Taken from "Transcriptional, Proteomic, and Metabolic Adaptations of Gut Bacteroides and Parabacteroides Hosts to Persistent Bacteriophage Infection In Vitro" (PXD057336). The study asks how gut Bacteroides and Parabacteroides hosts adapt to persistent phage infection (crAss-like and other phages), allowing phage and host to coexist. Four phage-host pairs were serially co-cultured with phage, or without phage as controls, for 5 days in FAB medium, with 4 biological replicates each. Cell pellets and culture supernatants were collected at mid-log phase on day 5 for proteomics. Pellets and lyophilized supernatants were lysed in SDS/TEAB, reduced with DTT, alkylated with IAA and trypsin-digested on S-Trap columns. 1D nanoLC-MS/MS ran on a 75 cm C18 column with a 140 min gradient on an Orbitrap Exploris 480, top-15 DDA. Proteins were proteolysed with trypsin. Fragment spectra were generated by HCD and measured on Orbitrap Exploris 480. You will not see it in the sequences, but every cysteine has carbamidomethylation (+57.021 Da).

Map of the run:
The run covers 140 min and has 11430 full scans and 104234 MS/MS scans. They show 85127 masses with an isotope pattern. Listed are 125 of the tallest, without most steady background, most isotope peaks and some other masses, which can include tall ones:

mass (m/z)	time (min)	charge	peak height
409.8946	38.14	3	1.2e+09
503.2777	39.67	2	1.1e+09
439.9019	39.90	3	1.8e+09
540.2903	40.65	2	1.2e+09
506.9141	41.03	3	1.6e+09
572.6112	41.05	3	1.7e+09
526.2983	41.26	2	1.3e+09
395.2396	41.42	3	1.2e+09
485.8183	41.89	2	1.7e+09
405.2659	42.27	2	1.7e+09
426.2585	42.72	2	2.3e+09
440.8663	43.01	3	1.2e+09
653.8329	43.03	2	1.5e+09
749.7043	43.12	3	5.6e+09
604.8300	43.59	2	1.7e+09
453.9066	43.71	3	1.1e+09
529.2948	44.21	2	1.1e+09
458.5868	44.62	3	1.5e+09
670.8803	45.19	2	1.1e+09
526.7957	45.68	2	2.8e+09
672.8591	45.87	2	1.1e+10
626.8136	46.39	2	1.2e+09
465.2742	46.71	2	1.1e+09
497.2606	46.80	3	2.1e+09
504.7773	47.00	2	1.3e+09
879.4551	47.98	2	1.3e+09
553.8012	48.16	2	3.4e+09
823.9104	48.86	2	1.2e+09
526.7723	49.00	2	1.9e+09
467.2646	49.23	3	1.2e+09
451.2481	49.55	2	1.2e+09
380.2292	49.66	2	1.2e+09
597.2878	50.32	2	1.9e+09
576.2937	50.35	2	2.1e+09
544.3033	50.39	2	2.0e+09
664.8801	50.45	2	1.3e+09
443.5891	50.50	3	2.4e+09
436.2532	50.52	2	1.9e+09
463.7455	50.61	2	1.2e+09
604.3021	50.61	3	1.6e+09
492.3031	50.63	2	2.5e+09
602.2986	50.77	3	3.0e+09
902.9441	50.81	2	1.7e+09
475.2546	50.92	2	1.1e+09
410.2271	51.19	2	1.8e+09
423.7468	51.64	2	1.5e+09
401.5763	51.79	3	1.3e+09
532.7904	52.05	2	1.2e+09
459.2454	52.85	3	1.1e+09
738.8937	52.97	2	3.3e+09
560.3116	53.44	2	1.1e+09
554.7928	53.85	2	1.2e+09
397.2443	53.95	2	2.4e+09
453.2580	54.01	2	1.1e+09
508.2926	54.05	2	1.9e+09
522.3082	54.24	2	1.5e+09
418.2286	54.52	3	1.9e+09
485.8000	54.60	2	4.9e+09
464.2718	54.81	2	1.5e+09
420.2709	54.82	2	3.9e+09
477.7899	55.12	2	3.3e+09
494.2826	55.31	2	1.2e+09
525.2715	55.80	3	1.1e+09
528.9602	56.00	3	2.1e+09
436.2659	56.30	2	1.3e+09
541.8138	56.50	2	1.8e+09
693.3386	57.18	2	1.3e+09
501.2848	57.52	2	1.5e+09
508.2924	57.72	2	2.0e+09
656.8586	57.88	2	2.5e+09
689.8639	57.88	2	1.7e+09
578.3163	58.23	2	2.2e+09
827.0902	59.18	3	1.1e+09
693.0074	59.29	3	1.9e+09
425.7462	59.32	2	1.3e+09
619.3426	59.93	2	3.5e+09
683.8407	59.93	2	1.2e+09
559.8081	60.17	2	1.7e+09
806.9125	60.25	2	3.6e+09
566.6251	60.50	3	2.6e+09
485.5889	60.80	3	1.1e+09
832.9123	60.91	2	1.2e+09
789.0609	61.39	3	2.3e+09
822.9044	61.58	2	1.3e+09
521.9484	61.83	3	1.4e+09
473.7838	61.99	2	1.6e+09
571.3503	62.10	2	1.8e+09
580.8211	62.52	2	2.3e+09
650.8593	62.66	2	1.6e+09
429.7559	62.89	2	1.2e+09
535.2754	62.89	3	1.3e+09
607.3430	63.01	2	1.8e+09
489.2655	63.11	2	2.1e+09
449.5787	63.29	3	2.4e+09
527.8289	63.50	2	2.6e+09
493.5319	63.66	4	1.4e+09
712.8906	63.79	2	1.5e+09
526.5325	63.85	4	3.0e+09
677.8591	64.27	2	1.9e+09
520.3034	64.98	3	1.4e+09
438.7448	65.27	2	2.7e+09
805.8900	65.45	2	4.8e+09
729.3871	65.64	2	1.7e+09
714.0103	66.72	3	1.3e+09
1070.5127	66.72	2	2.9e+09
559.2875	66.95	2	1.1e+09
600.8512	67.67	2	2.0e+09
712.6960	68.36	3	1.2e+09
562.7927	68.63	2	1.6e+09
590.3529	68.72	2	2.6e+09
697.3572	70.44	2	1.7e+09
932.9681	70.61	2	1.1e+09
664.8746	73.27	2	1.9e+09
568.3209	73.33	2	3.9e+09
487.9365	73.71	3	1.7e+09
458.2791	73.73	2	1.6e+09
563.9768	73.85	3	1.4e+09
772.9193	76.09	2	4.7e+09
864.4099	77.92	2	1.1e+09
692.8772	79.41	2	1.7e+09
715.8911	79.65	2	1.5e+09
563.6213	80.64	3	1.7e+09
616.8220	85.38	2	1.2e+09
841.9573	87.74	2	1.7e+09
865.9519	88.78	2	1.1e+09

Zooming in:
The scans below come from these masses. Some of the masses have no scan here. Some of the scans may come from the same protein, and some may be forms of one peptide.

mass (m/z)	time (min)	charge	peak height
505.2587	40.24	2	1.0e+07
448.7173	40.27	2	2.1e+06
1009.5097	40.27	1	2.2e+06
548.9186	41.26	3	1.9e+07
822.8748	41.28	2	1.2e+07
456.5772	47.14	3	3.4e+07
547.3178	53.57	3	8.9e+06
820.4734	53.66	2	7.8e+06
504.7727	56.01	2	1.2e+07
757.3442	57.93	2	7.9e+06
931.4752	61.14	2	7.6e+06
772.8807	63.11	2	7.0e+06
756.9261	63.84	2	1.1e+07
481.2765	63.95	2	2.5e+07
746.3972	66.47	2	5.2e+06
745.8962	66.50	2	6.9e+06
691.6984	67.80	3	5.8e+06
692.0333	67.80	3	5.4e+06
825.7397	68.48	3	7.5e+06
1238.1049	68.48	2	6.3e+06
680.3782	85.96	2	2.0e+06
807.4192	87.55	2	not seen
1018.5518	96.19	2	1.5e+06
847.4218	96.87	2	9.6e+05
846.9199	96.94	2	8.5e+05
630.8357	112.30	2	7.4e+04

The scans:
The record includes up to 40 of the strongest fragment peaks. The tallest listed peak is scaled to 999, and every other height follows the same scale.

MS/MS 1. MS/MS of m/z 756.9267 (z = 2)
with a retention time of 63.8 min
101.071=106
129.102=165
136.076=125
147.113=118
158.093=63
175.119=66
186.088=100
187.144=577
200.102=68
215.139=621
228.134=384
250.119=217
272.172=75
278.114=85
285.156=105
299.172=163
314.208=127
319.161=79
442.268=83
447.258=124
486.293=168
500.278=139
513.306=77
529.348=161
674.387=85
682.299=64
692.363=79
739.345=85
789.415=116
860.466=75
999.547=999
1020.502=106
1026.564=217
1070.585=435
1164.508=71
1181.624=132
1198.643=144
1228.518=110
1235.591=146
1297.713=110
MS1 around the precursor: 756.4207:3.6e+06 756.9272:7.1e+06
Match: TIVQAPLDQVTAQK as its M+1 isotope
ID confidence: very strong, 99%
Explained peaks: 101.071 Imm-Q, 129.102 y1-H2O+, 147.113 y1+, 187.144 a2+, 200.102 internal-QA, 215.139 b2+, 228.134 internal-VQ, 299.172 internal-VQA, 314.208 b3+, 442.268 b4+, 447.258 y4+, 500.278 y9++, 513.306 b5+, 674.387 y6+, 789.415 y7+, 999.547 y9+, 1070.585 y10+, 1181.624 y11-NH3+, 1198.643 y11+, 1297.713 y12+

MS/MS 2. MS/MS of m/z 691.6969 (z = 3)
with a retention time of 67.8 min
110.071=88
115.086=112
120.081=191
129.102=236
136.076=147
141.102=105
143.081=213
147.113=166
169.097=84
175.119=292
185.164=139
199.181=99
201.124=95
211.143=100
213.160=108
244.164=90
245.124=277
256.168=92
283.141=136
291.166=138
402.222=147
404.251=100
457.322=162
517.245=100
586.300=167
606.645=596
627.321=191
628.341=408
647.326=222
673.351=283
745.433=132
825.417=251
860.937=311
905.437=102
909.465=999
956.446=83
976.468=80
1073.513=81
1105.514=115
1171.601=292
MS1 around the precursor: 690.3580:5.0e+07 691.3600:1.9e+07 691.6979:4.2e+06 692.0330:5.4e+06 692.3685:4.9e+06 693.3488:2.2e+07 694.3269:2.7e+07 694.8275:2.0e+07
Match: AALPANINHPEAEPMIIGSK
ID confidence: strong, 90%
Explained peaks: 110.071 Imm-H, 115.086 a2+, 129.102 y1-H2O+, 143.081 b2+, 147.113 y1+, 256.168 b3+, 283.141 internal-PAN, 291.166 y3+, 404.251 y4+, 586.300 y11++, 606.645 y17+++, 647.326 internal-PANINH, 745.433 y7+, 825.417 y15++, 860.937 y16++, 909.465 y17++, 1171.601 y11+

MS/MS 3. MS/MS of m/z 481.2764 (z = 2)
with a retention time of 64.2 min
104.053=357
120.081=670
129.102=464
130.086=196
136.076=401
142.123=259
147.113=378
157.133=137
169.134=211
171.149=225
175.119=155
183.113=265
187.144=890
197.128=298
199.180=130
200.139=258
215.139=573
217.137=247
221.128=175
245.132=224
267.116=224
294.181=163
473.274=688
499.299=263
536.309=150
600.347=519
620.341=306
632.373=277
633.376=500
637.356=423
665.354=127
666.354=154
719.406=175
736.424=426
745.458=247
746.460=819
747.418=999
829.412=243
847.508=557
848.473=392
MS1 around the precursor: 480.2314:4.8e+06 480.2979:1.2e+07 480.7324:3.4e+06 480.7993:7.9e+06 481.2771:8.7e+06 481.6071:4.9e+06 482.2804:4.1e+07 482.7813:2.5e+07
Match: LTFTINPR
ID confidence: very strong, 99%
Explained peaks: 120.081 Imm-F, 175.119 y1+, 187.144 a2+, 197.128 b2-H2O+, 215.139 b2+, 499.299 y4+, 600.347 y5+, 747.418 y6+

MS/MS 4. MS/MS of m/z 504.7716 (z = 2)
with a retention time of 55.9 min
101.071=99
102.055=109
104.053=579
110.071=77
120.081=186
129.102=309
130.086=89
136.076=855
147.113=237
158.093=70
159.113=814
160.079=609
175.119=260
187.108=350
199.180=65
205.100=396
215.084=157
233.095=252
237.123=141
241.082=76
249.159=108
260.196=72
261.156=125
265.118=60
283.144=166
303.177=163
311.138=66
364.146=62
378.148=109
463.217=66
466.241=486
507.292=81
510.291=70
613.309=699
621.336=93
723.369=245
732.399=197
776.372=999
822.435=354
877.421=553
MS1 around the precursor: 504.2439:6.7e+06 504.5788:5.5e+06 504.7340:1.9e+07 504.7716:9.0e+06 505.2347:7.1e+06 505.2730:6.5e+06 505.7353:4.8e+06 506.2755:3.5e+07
Match: SVVSEFVNK
ID confidence: very strong, 99%
Explained peaks: 102.055 Imm-E, 120.081 Imm-F, 129.102 y1-H2O+, 130.086 y1-NH3+, 147.113 y1+, 159.113 a2+, 187.108 b2+, 261.156 y2+, 463.217 internal-VSEF, 507.292 y4+, 723.369 y6+, 822.435 y7+
Probably mixed in: MTYFYGAR (2+), giving 175.119 y1+, 233.095 b2+, 303.177 y3+, 466.241 y4+, 613.309 y5+, 776.372 y6+, 877.421 y7+

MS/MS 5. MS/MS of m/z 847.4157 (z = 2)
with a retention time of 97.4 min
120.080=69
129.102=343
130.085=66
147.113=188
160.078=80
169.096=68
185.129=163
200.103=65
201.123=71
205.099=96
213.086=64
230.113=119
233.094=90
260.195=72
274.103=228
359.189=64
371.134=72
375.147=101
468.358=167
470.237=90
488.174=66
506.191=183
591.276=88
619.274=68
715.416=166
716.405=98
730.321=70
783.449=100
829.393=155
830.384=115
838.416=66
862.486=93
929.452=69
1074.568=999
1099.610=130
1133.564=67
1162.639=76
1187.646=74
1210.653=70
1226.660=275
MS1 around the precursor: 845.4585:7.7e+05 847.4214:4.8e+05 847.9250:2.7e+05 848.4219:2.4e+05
Match: MTTGDIPDFPCLVVK as its M+1 isotope
ID confidence: strong, 90%
Explained peaks: 120.080 Imm-F, 129.102 y1-H2O+, 130.085 y1-NH3+, 147.113 y1+, 205.099 a2+, 213.086 internal-PD, 233.094 b2+, 274.103 internal-TGD, 375.147 internal-TTGD, 488.174 b5-H2O+, 506.191 b5+, 591.276 a6+, 619.274 b6+, 715.416 y6+, 730.321 internal-PDFPCL, 838.416 prec-NH3++, 862.486 y7+, 1074.568 y9+, 1187.646 y10+

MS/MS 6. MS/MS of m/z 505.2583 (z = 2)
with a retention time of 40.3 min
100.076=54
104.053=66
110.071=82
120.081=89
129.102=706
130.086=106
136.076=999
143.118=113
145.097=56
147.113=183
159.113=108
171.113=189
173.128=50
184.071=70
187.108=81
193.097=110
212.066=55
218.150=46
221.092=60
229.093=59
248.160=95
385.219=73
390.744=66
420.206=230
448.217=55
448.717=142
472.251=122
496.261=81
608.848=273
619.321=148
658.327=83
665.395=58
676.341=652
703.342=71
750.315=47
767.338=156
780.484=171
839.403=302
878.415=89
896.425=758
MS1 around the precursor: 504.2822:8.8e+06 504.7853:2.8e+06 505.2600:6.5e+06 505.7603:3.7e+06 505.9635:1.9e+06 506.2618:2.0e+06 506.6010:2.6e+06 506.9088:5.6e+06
Match: LGYGFSHTK
ID confidence: very strong, 99%
Explained peaks: 110.071 Imm-H, 120.081 Imm-F, 129.102 y1-H2O+, 130.086 y1-NH3+, 136.076 Imm-Y, 143.118 a2+, 147.113 y1+, 171.113 b2+, 193.097 internal-GY-CO, 221.092 internal-GY, 248.160 y2+, 385.219 y3+, 420.206 y7++, 448.717 y8++, 472.251 y4+, 619.321 y5+, 658.327 y6-H2O+, 676.341 y6+, 839.403 y7+, 878.415 y8-H2O+, 896.425 y8+

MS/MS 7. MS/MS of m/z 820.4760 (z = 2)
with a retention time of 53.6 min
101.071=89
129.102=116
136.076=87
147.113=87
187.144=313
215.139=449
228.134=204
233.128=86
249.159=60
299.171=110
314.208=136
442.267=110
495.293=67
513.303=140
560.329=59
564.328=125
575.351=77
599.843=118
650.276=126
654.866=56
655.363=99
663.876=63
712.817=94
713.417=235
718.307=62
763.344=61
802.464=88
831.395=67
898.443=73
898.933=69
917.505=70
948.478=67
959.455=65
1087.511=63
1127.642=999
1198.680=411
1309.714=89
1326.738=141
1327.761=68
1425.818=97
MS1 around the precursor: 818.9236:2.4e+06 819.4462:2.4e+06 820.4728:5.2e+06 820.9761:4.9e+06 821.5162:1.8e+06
Match: TIVQAPLDQVTAQKK
ID confidence: very strong, 99%
Explained peaks: 101.071 Imm-Q, 129.102 y1-H2O+, 147.113 y1+, 187.144 a2+, 215.139 b2+, 228.134 internal-VQ, 299.171 internal-VQA, 314.208 b3+, 442.267 b4+, 495.293 b5-H2O+, 513.303 b5+, 564.328 y10++, 575.351 y5+, 599.843 y11++, 654.866 y12-H2O++, 655.363 y12-NH3++, 663.876 y12++, 917.505 y8+, 1127.642 y10+, 1198.680 y11+, 1309.714 y12-NH3+, 1326.738 y12+, 1425.818 y13+

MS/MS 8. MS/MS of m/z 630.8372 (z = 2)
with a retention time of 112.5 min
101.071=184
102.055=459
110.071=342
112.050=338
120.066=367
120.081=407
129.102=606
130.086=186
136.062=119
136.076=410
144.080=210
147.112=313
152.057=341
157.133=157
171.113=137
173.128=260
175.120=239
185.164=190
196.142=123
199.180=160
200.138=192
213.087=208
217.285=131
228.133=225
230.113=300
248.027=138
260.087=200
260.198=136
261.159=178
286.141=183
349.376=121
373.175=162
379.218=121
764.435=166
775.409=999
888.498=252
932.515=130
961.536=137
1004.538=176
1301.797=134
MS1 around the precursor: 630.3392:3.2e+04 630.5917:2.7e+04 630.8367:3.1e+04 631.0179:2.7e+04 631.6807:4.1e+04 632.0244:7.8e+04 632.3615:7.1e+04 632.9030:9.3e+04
Match: unknown

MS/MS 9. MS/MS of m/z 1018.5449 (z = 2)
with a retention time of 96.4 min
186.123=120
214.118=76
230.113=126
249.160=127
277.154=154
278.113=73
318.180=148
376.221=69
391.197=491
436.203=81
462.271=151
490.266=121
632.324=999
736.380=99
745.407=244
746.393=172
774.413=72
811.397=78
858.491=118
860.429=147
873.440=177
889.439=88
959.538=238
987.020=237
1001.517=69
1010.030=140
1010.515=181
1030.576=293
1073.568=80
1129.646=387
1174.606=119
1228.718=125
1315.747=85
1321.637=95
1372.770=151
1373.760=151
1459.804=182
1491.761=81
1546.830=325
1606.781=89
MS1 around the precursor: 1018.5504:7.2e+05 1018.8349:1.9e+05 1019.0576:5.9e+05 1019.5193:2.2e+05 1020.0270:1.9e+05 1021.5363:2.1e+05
Match: LYNVSSGSVVATLLPVDSSK
ID confidence: very strong, 99%
Explained peaks: 186.123 internal-NV-CO, 214.118 internal-NV, 249.160 a2+, 277.154 b2+, 278.113 internal-YN, 391.197 b3+, 436.203 y4+, 462.271 a4+, 490.266 b4+, 632.324 y6+, 745.407 y7+, 858.491 y8+, 889.439 b9-H2O+, 959.538 y9+, 1010.030 prec-NH3++, 1030.576 y10+, 1129.646 y11+, 1228.718 y12+, 1315.747 y13+, 1372.770 y14+, 1459.804 y15+, 1546.830 y16+
Probably mixed in: FGILDGLM[+15.9949]TTVHSTTATQK (2+), giving 318.180 b3+, 376.221 y3+, 736.380 y7+, 873.440 y8+, 1174.606 y11+, 1321.637 y12+, 1606.781 y15+

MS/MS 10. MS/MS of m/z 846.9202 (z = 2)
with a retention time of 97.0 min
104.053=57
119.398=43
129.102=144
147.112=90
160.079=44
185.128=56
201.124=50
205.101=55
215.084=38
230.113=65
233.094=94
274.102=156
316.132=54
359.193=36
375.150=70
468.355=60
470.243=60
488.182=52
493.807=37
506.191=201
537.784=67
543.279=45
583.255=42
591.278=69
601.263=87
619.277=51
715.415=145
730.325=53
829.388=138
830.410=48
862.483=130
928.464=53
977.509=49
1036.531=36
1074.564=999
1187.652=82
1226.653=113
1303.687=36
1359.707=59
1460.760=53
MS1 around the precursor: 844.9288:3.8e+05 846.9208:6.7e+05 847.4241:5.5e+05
Match: MTTGDIPDFPCLVVK
ID confidence: very strong, 99%
Explained peaks: 104.053 Imm-M, 129.102 y1-H2O+, 147.112 y1+, 205.101 a2+, 215.084 b2-H2O+, 233.094 b2+, 274.102 internal-TGD, 316.132 b3-H2O+, 375.150 internal-TTGD, 470.243 internal-PCLV, 488.182 b5-H2O+, 506.191 b5+, 537.784 y9++, 591.278 a6+, 601.263 b6-H2O+, 619.277 b6+, 715.415 y6+, 730.325 internal-PDFPCL, 862.483 y7+, 977.509 y8+, 1074.564 y9+, 1187.652 y10+, 1359.707 y12+

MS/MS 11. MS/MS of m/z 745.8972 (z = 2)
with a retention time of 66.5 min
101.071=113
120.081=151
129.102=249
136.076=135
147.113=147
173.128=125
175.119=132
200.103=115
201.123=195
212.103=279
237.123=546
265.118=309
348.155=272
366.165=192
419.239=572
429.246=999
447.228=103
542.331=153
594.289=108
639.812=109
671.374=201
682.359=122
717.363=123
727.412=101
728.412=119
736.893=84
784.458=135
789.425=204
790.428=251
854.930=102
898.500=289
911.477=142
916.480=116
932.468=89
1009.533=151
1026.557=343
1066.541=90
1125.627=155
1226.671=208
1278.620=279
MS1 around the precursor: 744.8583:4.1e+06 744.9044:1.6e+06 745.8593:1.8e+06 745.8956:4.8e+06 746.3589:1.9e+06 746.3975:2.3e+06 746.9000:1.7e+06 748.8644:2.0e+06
Match: TYTVQNLEIPNAK
ID confidence: very strong, 99%
Explained peaks: 101.071 Imm-Q, 129.102 y1-H2O+, 136.076 Imm-Y, 147.113 y1+, 201.123 y2-NH3+, 212.103 internal-PN, 237.123 a2+, 265.118 b2+, 348.155 b3-H2O+, 366.165 b3+, 429.246 y4+, 447.228 b4-H2O+, 542.331 y5+, 671.374 y6+, 736.893 prec-H2O++, 784.458 y7+, 898.500 y8+, 1009.533 y9-NH3+, 1026.557 y9+, 1125.627 y10+, 1226.671 y11+

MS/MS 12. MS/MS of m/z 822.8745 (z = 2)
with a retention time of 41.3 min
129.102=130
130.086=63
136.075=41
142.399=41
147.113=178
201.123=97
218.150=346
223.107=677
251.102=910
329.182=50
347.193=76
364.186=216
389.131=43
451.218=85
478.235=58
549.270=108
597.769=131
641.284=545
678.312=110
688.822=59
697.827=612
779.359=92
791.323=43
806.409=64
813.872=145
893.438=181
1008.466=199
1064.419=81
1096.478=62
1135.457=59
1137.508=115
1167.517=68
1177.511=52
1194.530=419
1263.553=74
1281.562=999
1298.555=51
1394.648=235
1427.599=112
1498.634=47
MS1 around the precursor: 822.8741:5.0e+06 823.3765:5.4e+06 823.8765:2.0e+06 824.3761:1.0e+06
Match: SYISGEDSKEAMEAK
ID confidence: very strong, 99%
Explained peaks: 129.102 y1-H2O+, 130.086 y1-NH3+, 136.075 Imm-Y, 147.113 y1+, 201.123 y2-NH3+, 218.150 y2+, 223.107 a2+, 251.102 b2+, 329.182 y3-H2O+, 347.193 y3+, 364.186 b3+, 389.131 internal-SGED, 451.218 b4+, 478.235 y4+, 549.270 y5+, 597.769 y11++, 641.284 y12++, 678.312 y6+, 688.822 y13-H2O++, 697.827 y13++, 779.359 y14++, 806.409 y7+, 813.872 prec-H2O++, 893.438 y8+, 1008.466 y9+, 1096.478 b10+, 1137.508 y10+, 1167.517 b11+, 1177.511 y11-NH3+, 1194.530 y11+, 1263.553 y12-H2O+, 1281.562 y12+, 1298.555 b12+, 1394.648 y13+, 1427.599 b13+, 1498.634 b14+

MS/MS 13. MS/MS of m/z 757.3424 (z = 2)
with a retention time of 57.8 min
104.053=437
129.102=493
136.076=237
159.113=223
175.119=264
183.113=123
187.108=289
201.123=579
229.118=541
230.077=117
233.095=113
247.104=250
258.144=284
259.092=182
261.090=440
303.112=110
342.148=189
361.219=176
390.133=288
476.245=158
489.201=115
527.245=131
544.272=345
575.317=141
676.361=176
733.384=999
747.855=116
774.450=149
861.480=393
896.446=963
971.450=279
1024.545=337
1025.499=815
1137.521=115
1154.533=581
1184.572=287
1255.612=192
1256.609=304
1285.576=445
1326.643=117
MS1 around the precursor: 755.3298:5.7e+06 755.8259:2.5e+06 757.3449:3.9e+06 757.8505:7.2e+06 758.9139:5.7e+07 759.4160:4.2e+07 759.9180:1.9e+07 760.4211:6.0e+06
Match: EVMEEYGTVDSVR
ID confidence: very strong, 99%
Explained peaks: 104.053 Imm-M, 136.076 Imm-Y, 159.113 internal-SV-CO, 175.119 y1+, 187.108 internal-SV, 201.123 a2+, 229.118 b2+, 233.095 internal-ME-CO, 258.144 internal-GTV, 259.092 internal-EE, 261.090 internal-ME, 342.148 b3-H2O+, 361.219 y3+, 390.133 internal-MEE, 476.245 y4+, 489.201 b4+, 575.317 y5+, 676.361 y6+, 733.384 y7+, 896.446 y8+, 1025.499 y9+, 1154.533 y10+, 1285.576 y11+

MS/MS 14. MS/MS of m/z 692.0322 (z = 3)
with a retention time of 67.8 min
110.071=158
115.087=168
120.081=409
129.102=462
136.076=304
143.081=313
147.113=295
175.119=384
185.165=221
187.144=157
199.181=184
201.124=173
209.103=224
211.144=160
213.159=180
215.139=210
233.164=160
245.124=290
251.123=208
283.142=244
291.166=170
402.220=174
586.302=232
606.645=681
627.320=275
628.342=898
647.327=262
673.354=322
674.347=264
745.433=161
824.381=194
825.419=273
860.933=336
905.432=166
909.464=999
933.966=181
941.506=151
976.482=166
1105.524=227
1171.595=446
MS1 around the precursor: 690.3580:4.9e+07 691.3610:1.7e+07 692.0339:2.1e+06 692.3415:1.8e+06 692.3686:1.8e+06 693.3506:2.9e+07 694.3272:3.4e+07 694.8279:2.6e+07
Match: AALPANINHPEAEPMIIGSK as its M+1 isotope
ID confidence: strong, 90%
Explained peaks: 110.071 Imm-H, 115.087 a2+, 129.102 y1-H2O+, 143.081 b2+, 147.113 y1+, 283.142 internal-PAN, 291.166 y3+, 586.302 y11++, 606.645 y17+++, 647.327 internal-PANINH, 745.433 y7+, 825.419 y15++, 860.933 y16++, 909.464 y17++, 1171.595 y11+

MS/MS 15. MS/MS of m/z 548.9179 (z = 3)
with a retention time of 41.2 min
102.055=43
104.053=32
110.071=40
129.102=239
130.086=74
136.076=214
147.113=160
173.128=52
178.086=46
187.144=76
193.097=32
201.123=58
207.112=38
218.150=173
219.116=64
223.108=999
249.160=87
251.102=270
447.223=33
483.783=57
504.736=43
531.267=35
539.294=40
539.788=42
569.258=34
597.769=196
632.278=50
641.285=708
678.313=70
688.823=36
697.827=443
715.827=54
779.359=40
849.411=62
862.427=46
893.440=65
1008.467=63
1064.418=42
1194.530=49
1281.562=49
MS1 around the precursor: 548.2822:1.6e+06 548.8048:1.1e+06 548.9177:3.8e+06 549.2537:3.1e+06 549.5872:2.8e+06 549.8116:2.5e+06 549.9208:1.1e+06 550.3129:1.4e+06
The same neutral mass as scan 12, at another charge and at about the same time. The peaks in common include that scan's y8+, y9+, y11+, y11++, y12+, y12++, y13++ and y14++.
Match: SYISGEDSKEAMEAK
ID confidence: very strong, 99%
Explained peaks: 102.055 Imm-E, 104.053 Imm-M, 129.102 y1-H2O+, 130.086 y1-NH3+, 136.076 Imm-Y, 147.113 y1+, 201.123 y2-NH3+, 218.150 y2+, 223.108 a2+, 251.102 b2+, 447.223 y8++, 504.736 y9++, 569.258 y10++, 597.769 y11++, 632.278 y12-H2O++, 641.285 y12++, 678.313 y6+, 688.823 y13-H2O++, 697.827 y13++, 779.359 y14++, 893.440 y8+, 1008.467 y9+, 1194.530 y11+, 1281.562 y12+

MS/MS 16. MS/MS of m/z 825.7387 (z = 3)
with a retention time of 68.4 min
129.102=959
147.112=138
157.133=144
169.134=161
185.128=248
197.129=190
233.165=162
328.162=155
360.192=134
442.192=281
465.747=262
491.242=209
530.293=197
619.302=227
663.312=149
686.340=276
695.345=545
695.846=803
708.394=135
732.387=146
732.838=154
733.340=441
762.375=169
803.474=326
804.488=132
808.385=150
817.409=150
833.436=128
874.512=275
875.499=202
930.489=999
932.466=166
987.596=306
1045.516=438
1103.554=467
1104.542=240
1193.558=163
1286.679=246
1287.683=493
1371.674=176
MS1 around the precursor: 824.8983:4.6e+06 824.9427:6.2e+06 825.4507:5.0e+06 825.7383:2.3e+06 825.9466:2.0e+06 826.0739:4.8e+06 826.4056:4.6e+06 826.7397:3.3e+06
Match: IAANAYSAINDPTQDPTLQDTQK
ID confidence: strong, 90%
Explained peaks: 129.102 y1-H2O+, 147.112 y1+, 157.133 a2+, 185.128 b2+, 328.162 internal-AANA, 442.192 internal-DPTQ, 465.747 y8++, 491.242 y4+, 619.302 y5+, 686.340 y12++, 732.387 y6+, 762.375 b8+, 833.436 y7+, 930.489 y8+, 1045.516 y9+, 1371.674 y12+

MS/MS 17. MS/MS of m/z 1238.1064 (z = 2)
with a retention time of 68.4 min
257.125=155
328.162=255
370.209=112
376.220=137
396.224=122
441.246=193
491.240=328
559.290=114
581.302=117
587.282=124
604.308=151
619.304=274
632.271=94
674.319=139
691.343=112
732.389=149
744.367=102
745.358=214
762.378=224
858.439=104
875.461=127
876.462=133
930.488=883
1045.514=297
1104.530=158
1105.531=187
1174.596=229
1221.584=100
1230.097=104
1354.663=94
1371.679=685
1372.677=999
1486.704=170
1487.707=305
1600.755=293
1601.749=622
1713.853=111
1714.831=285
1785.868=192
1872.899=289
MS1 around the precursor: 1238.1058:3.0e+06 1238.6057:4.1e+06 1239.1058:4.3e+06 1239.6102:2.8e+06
The same neutral mass as scan 16, at another charge and at about the same time. Recurring here: scan 16's b8+, y5+, y6+, y8+, y9+ and y12+.
Match: IAANAYSAINDPTQDPTLQDTQK
ID confidence: very strong, 99%
Explained peaks: 257.125 internal-AAN, 328.162 internal-AANA, 370.209 b4+, 376.220 y3+, 441.246 b5+, 587.282 b6-NH3+, 604.308 b6+, 619.304 y5+, 674.319 b7-NH3+, 691.343 b7+, 732.389 y6+, 744.367 b8-H2O+, 745.358 b8-NH3+, 762.378 b8+, 858.439 b9-NH3+, 875.461 b9+, 876.462 b9+ iso1, 930.488 y8+, 1045.514 y9+, 1104.530 b11+, 1105.531 b11+ iso1, 1371.679 y12+, 1372.677 y12+ iso1, 1486.704 y13+, 1487.707 y13+ iso1, 1600.755 y14+

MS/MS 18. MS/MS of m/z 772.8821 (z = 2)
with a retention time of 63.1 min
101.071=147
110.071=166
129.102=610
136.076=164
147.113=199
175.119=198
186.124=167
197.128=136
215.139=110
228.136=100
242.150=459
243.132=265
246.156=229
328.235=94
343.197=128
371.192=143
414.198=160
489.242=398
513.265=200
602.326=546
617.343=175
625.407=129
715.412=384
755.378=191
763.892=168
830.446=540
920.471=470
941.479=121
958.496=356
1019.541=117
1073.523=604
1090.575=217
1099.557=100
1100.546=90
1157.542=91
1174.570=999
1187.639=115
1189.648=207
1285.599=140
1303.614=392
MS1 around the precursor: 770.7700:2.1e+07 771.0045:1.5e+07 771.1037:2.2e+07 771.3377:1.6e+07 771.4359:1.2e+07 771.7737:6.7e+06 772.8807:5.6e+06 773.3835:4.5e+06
Match: GALETDQDIINEAR
ID confidence: very strong, 99%
Explained peaks: 101.071 a2+, 175.119 y1+, 215.139 internal-LE-CO, 228.136 internal-IN, 242.150 b3+, 243.132 internal-LE, 246.156 y2+, 343.197 a4+, 371.192 b4+, 489.242 y4+, 602.326 y5+, 715.412 y6+, 958.496 y8+, 1073.523 y9+, 1157.542 y10-NH3+, 1174.570 y10+, 1285.599 y11-H2O+, 1303.614 y11+

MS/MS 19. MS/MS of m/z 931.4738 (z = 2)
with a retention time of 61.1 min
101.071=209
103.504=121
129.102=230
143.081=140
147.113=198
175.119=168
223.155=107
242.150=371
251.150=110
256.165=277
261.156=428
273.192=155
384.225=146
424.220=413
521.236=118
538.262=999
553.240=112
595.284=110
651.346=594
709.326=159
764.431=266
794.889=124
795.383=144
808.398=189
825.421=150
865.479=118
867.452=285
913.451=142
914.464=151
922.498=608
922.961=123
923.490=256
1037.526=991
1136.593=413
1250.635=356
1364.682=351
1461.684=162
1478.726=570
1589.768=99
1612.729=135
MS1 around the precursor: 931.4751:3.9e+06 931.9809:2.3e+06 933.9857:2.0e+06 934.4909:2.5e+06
Match: AALQNNNVDGTIINYNK
ID confidence: very strong, 99%
Explained peaks: 101.071 Imm-Q, 129.102 y1-H2O+, 143.081 b2+, 147.113 y1+, 242.150 internal-LQ, 256.165 b3+, 261.156 y2+, 384.225 b4+, 424.220 y3+, 521.236 y4-NH3+, 538.262 y4+, 595.284 b6-NH3+, 651.346 y5+, 709.326 b7-NH3+, 764.431 y6+, 794.889 y14-H2O++, 795.383 y14-NH3++, 808.398 b8-NH3+, 825.421 b8+, 865.479 y7+, 922.498 y8+, 922.961 prec-NH3++, 1037.526 y9+, 1136.593 y10+, 1250.635 y11+, 1364.682 y12+, 1461.684 y13-NH3+, 1478.726 y13+, 1589.768 y14-NH3+

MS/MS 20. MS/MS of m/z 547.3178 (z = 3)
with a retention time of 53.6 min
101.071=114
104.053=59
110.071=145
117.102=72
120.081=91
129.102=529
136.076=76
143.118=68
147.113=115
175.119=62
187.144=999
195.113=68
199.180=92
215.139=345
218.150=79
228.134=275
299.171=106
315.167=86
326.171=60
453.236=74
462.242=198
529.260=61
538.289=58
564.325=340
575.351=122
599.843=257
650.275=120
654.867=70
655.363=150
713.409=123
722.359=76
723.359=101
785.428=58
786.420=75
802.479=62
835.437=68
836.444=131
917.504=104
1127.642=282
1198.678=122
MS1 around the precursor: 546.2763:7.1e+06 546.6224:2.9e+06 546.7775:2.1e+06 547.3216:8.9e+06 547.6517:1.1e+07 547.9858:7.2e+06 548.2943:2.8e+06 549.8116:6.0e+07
Same neutral mass as scan 7, in a different charge state and at about the same time. Recurring here: that scan's b2+, y1+, y5+, y8+, y10+, y10++, y11+ and y11++.
Match: TIVQAPLDQVTAQKK
ID confidence: very strong, 99%
Explained peaks: 101.071 Imm-Q, 129.102 y1-H2O+, 147.113 y1+, 187.144 a2+, 215.139 b2+, 228.134 internal-VQ, 299.171 internal-VQA, 326.171 internal-PLD, 564.325 y10++, 575.351 y5+, 599.843 y11++, 654.867 y12-H2O++, 655.363 y12-NH3++, 713.409 y13++, 802.479 y7+, 917.504 y8+, 1127.642 y10+, 1198.678 y11+

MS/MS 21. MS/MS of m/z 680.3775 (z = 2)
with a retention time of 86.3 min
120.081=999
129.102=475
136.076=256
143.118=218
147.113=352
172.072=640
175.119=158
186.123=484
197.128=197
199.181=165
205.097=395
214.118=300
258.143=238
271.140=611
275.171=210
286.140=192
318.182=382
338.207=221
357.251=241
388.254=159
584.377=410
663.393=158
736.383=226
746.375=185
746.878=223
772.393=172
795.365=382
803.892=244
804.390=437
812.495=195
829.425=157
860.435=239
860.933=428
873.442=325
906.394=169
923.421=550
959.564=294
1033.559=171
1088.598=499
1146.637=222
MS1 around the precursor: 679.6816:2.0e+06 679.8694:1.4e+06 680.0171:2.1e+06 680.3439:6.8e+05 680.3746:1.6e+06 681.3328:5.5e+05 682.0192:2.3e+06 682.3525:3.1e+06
Match: NGVEFDLPVIQK as its M+1 isotope
ID confidence: strong, 90%
Explained peaks: 120.081 Imm-F, 129.102 y1-H2O+, 147.113 y1+, 172.072 b2+, 258.143 y2-NH3+, 271.140 b3+, 275.171 y2+, 286.140 internal-GVE, 388.254 y3+, 584.377 y5+, 812.495 y7+, 959.564 y8+, 1088.598 y9+

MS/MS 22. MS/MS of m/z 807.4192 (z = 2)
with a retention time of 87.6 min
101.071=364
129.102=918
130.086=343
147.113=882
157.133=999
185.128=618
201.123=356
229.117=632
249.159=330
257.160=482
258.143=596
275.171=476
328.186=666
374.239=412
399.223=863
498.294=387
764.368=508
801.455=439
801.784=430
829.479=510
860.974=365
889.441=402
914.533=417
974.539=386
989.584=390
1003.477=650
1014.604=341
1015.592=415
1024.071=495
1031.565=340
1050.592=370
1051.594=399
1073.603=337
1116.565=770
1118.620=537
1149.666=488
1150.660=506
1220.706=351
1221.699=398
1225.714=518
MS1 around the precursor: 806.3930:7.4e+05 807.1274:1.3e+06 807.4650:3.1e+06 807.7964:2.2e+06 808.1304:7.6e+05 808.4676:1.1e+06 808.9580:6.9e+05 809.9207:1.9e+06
Match: DLVAVINGINSNDAAK
ID confidence: strong, 90%
Explained peaks: 129.102 y1-H2O+, 130.086 y1-NH3+, 147.113 y1+, 201.123 a2+, 229.117 b2+, 328.186 b3+, 399.223 b4+, 498.294 b5+, 889.441 y9+, 1003.477 y10+, 1116.565 y11+

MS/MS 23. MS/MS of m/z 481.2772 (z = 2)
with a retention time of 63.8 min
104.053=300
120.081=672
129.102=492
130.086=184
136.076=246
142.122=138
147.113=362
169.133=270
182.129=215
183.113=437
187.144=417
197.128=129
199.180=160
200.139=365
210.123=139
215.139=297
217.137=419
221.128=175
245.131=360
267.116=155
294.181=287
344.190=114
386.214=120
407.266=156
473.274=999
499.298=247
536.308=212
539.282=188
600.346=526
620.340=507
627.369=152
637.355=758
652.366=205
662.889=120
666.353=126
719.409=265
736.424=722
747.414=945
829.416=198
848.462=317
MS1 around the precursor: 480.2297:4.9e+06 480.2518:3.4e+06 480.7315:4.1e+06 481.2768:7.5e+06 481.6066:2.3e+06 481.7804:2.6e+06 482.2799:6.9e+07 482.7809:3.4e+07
The same precursor as scan 3 and at about the same time. Recurring here: scan 3's b2+, y4+, y5+ and y6+.
Match: LTFTINPR
ID confidence: very strong, 99%
Explained peaks: 120.081 Imm-F, 187.144 a2+, 197.128 b2-H2O+, 215.139 b2+, 386.214 y3+, 499.298 y4+, 600.346 y5+, 747.414 y6+, 848.462 y7+

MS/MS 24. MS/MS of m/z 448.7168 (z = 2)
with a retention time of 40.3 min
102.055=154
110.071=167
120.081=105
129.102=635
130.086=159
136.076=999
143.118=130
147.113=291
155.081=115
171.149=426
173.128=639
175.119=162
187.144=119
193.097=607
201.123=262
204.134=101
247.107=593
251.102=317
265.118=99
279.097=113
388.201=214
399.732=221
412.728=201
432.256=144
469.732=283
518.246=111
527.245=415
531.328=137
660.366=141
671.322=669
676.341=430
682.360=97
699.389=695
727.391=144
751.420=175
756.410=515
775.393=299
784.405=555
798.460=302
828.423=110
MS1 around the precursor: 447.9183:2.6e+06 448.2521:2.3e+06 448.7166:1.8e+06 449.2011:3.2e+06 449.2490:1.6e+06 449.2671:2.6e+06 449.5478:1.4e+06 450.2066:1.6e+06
Match: GYGFSHTK
ID confidence: weak, 45%
Could also be: something unlisted [weak, 55%]
Explained peaks: 110.071 Imm-H, 120.081 Imm-F, 129.102 y1-H2O+, 130.086 y1-NH3+, 136.076 Imm-Y, 147.113 y1+, 193.097 a2+, 676.341 y6+

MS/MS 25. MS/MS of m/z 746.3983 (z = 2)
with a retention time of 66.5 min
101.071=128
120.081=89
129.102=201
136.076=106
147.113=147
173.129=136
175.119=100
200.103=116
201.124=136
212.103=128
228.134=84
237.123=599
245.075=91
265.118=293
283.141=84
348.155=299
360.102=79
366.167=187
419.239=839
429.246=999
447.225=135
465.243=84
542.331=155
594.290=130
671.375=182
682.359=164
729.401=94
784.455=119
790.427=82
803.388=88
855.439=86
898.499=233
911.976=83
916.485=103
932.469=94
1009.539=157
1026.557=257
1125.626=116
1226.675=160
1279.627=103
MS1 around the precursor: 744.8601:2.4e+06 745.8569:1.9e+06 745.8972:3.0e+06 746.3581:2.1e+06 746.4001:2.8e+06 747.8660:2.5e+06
Match: TYTVQNLEIPNAK as its M+1 isotope
ID confidence: very strong, 99%
Explained peaks: 101.071 Imm-Q, 129.102 y1-H2O+, 136.076 Imm-Y, 147.113 y1+, 201.124 y2-NH3+, 212.103 internal-PN, 228.134 internal-VQ, 237.123 a2+, 265.118 b2+, 283.141 internal-PNA, 348.155 b3-H2O+, 366.167 b3+, 429.246 y4+, 447.225 b4-H2O+, 542.331 y5+, 671.375 y6+, 784.455 y7+, 803.388 b7-NH3+, 898.499 y8+, 1009.539 y9-NH3+, 1026.557 y9+, 1125.626 y10+, 1226.675 y11+

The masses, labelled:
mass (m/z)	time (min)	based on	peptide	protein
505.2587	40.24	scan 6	LGYGFSHTK	Uncharacterized protein (A0A3E4KYL8)
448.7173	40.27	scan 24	GYGFSHTK (only a guess)	Uncharacterized protein (A0A3E4KYL8), if the peptide is right
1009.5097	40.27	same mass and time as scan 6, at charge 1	LGYGFSHTK	Uncharacterized protein (A0A3E4KYL8)
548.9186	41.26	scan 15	SYISGEDSKEAMEAK	Uncharacterized protein (A0A3E4KYL8)
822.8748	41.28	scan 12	SYISGEDSKEAMEAK	Uncharacterized protein (A0A3E4KYL8)
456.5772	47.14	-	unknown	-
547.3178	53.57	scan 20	TIVQAPLDQVTAQKK	Uncharacterized protein (A0A3E4KYL8)
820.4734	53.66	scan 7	TIVQAPLDQVTAQKK	Uncharacterized protein (A0A3E4KYL8)
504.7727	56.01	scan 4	SVVSEFVNK	Uncharacterized protein (A0A3E4KYL8)
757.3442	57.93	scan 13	EVMEEYGTVDSVR	RRM domain-containing protein (A0A139LAP5)
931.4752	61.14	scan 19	AALQNNNVDGTIINYNK	Fimbrillin family protein (A0A642CTL9)
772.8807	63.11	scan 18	GALETDQDIINEAR	Fimbrillin family protein (A0A642CTL9)
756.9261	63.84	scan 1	TIVQAPLDQVTAQK as its M+1 isotope	Uncharacterized protein (A0A3E4KYL8)
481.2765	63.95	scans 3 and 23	LTFTINPR	Uncharacterized protein (A0A3E4KYL8)
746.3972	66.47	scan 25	TYTVQNLEIPNAK as its M+1 isotope	Fimbrillin family protein (A0A642CTL9)
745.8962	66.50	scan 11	TYTVQNLEIPNAK	Fimbrillin family protein (A0A642CTL9)
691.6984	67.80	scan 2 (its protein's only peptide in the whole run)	AALPANINHPEAEPMIIGSK	thiC (rests on one peptide)
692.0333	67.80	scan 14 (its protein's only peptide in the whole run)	AALPANINHPEAEPMIIGSK as its M+1 isotope	thiC (rests on one peptide)
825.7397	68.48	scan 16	IAANAYSAINDPTQDPTLQDTQK	Uncharacterized protein (A0A3E4KYL8)
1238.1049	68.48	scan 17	IAANAYSAINDPTQDPTLQDTQK	Uncharacterized protein (A0A3E4KYL8)
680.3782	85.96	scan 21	NGVEFDLPVIQK as its M+1 isotope	Fimbrillin family protein (A0A642CTL9)
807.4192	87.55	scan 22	DLVAVINGINSNDAAK	Fimbrillin family protein (A0A642CTL9)
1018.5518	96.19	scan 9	LYNVSSGSVVATLLPVDSSK	Uncharacterized protein (A0A3E4KYL8)
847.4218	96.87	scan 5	MTTGDIPDFPCLVVK as its M+1 isotope	Uncharacterized protein (A0A3E4KYL8)
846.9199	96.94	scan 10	MTTGDIPDFPCLVVK	Uncharacterized protein (A0A3E4KYL8)
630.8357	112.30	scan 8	unknown	-

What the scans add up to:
- Scans 1, 3, 4, 5, 6, 7, 9, 10, 12, 15, 16, 17, 20 and 23: 9 peptides of Uncharacterized protein (DWX27_15705, A0A3E4KYL8, Bacteroides intestinalis). These scans cover residues 37-51, 171-185, 293-315, 341-363, 445-453, 473-481 and 520-539 of its 539 residues. Scan 24 may belong here too.
- Scans 11, 18, 19, 21, 22 and 25: 5 peptides of Fimbrillin family protein (F3B37_18450, A0A642CTL9, Bacteroides intestinalis). These scans cover residues 129-140, 216-228, 233-263 and 397-412 of its 875 residues.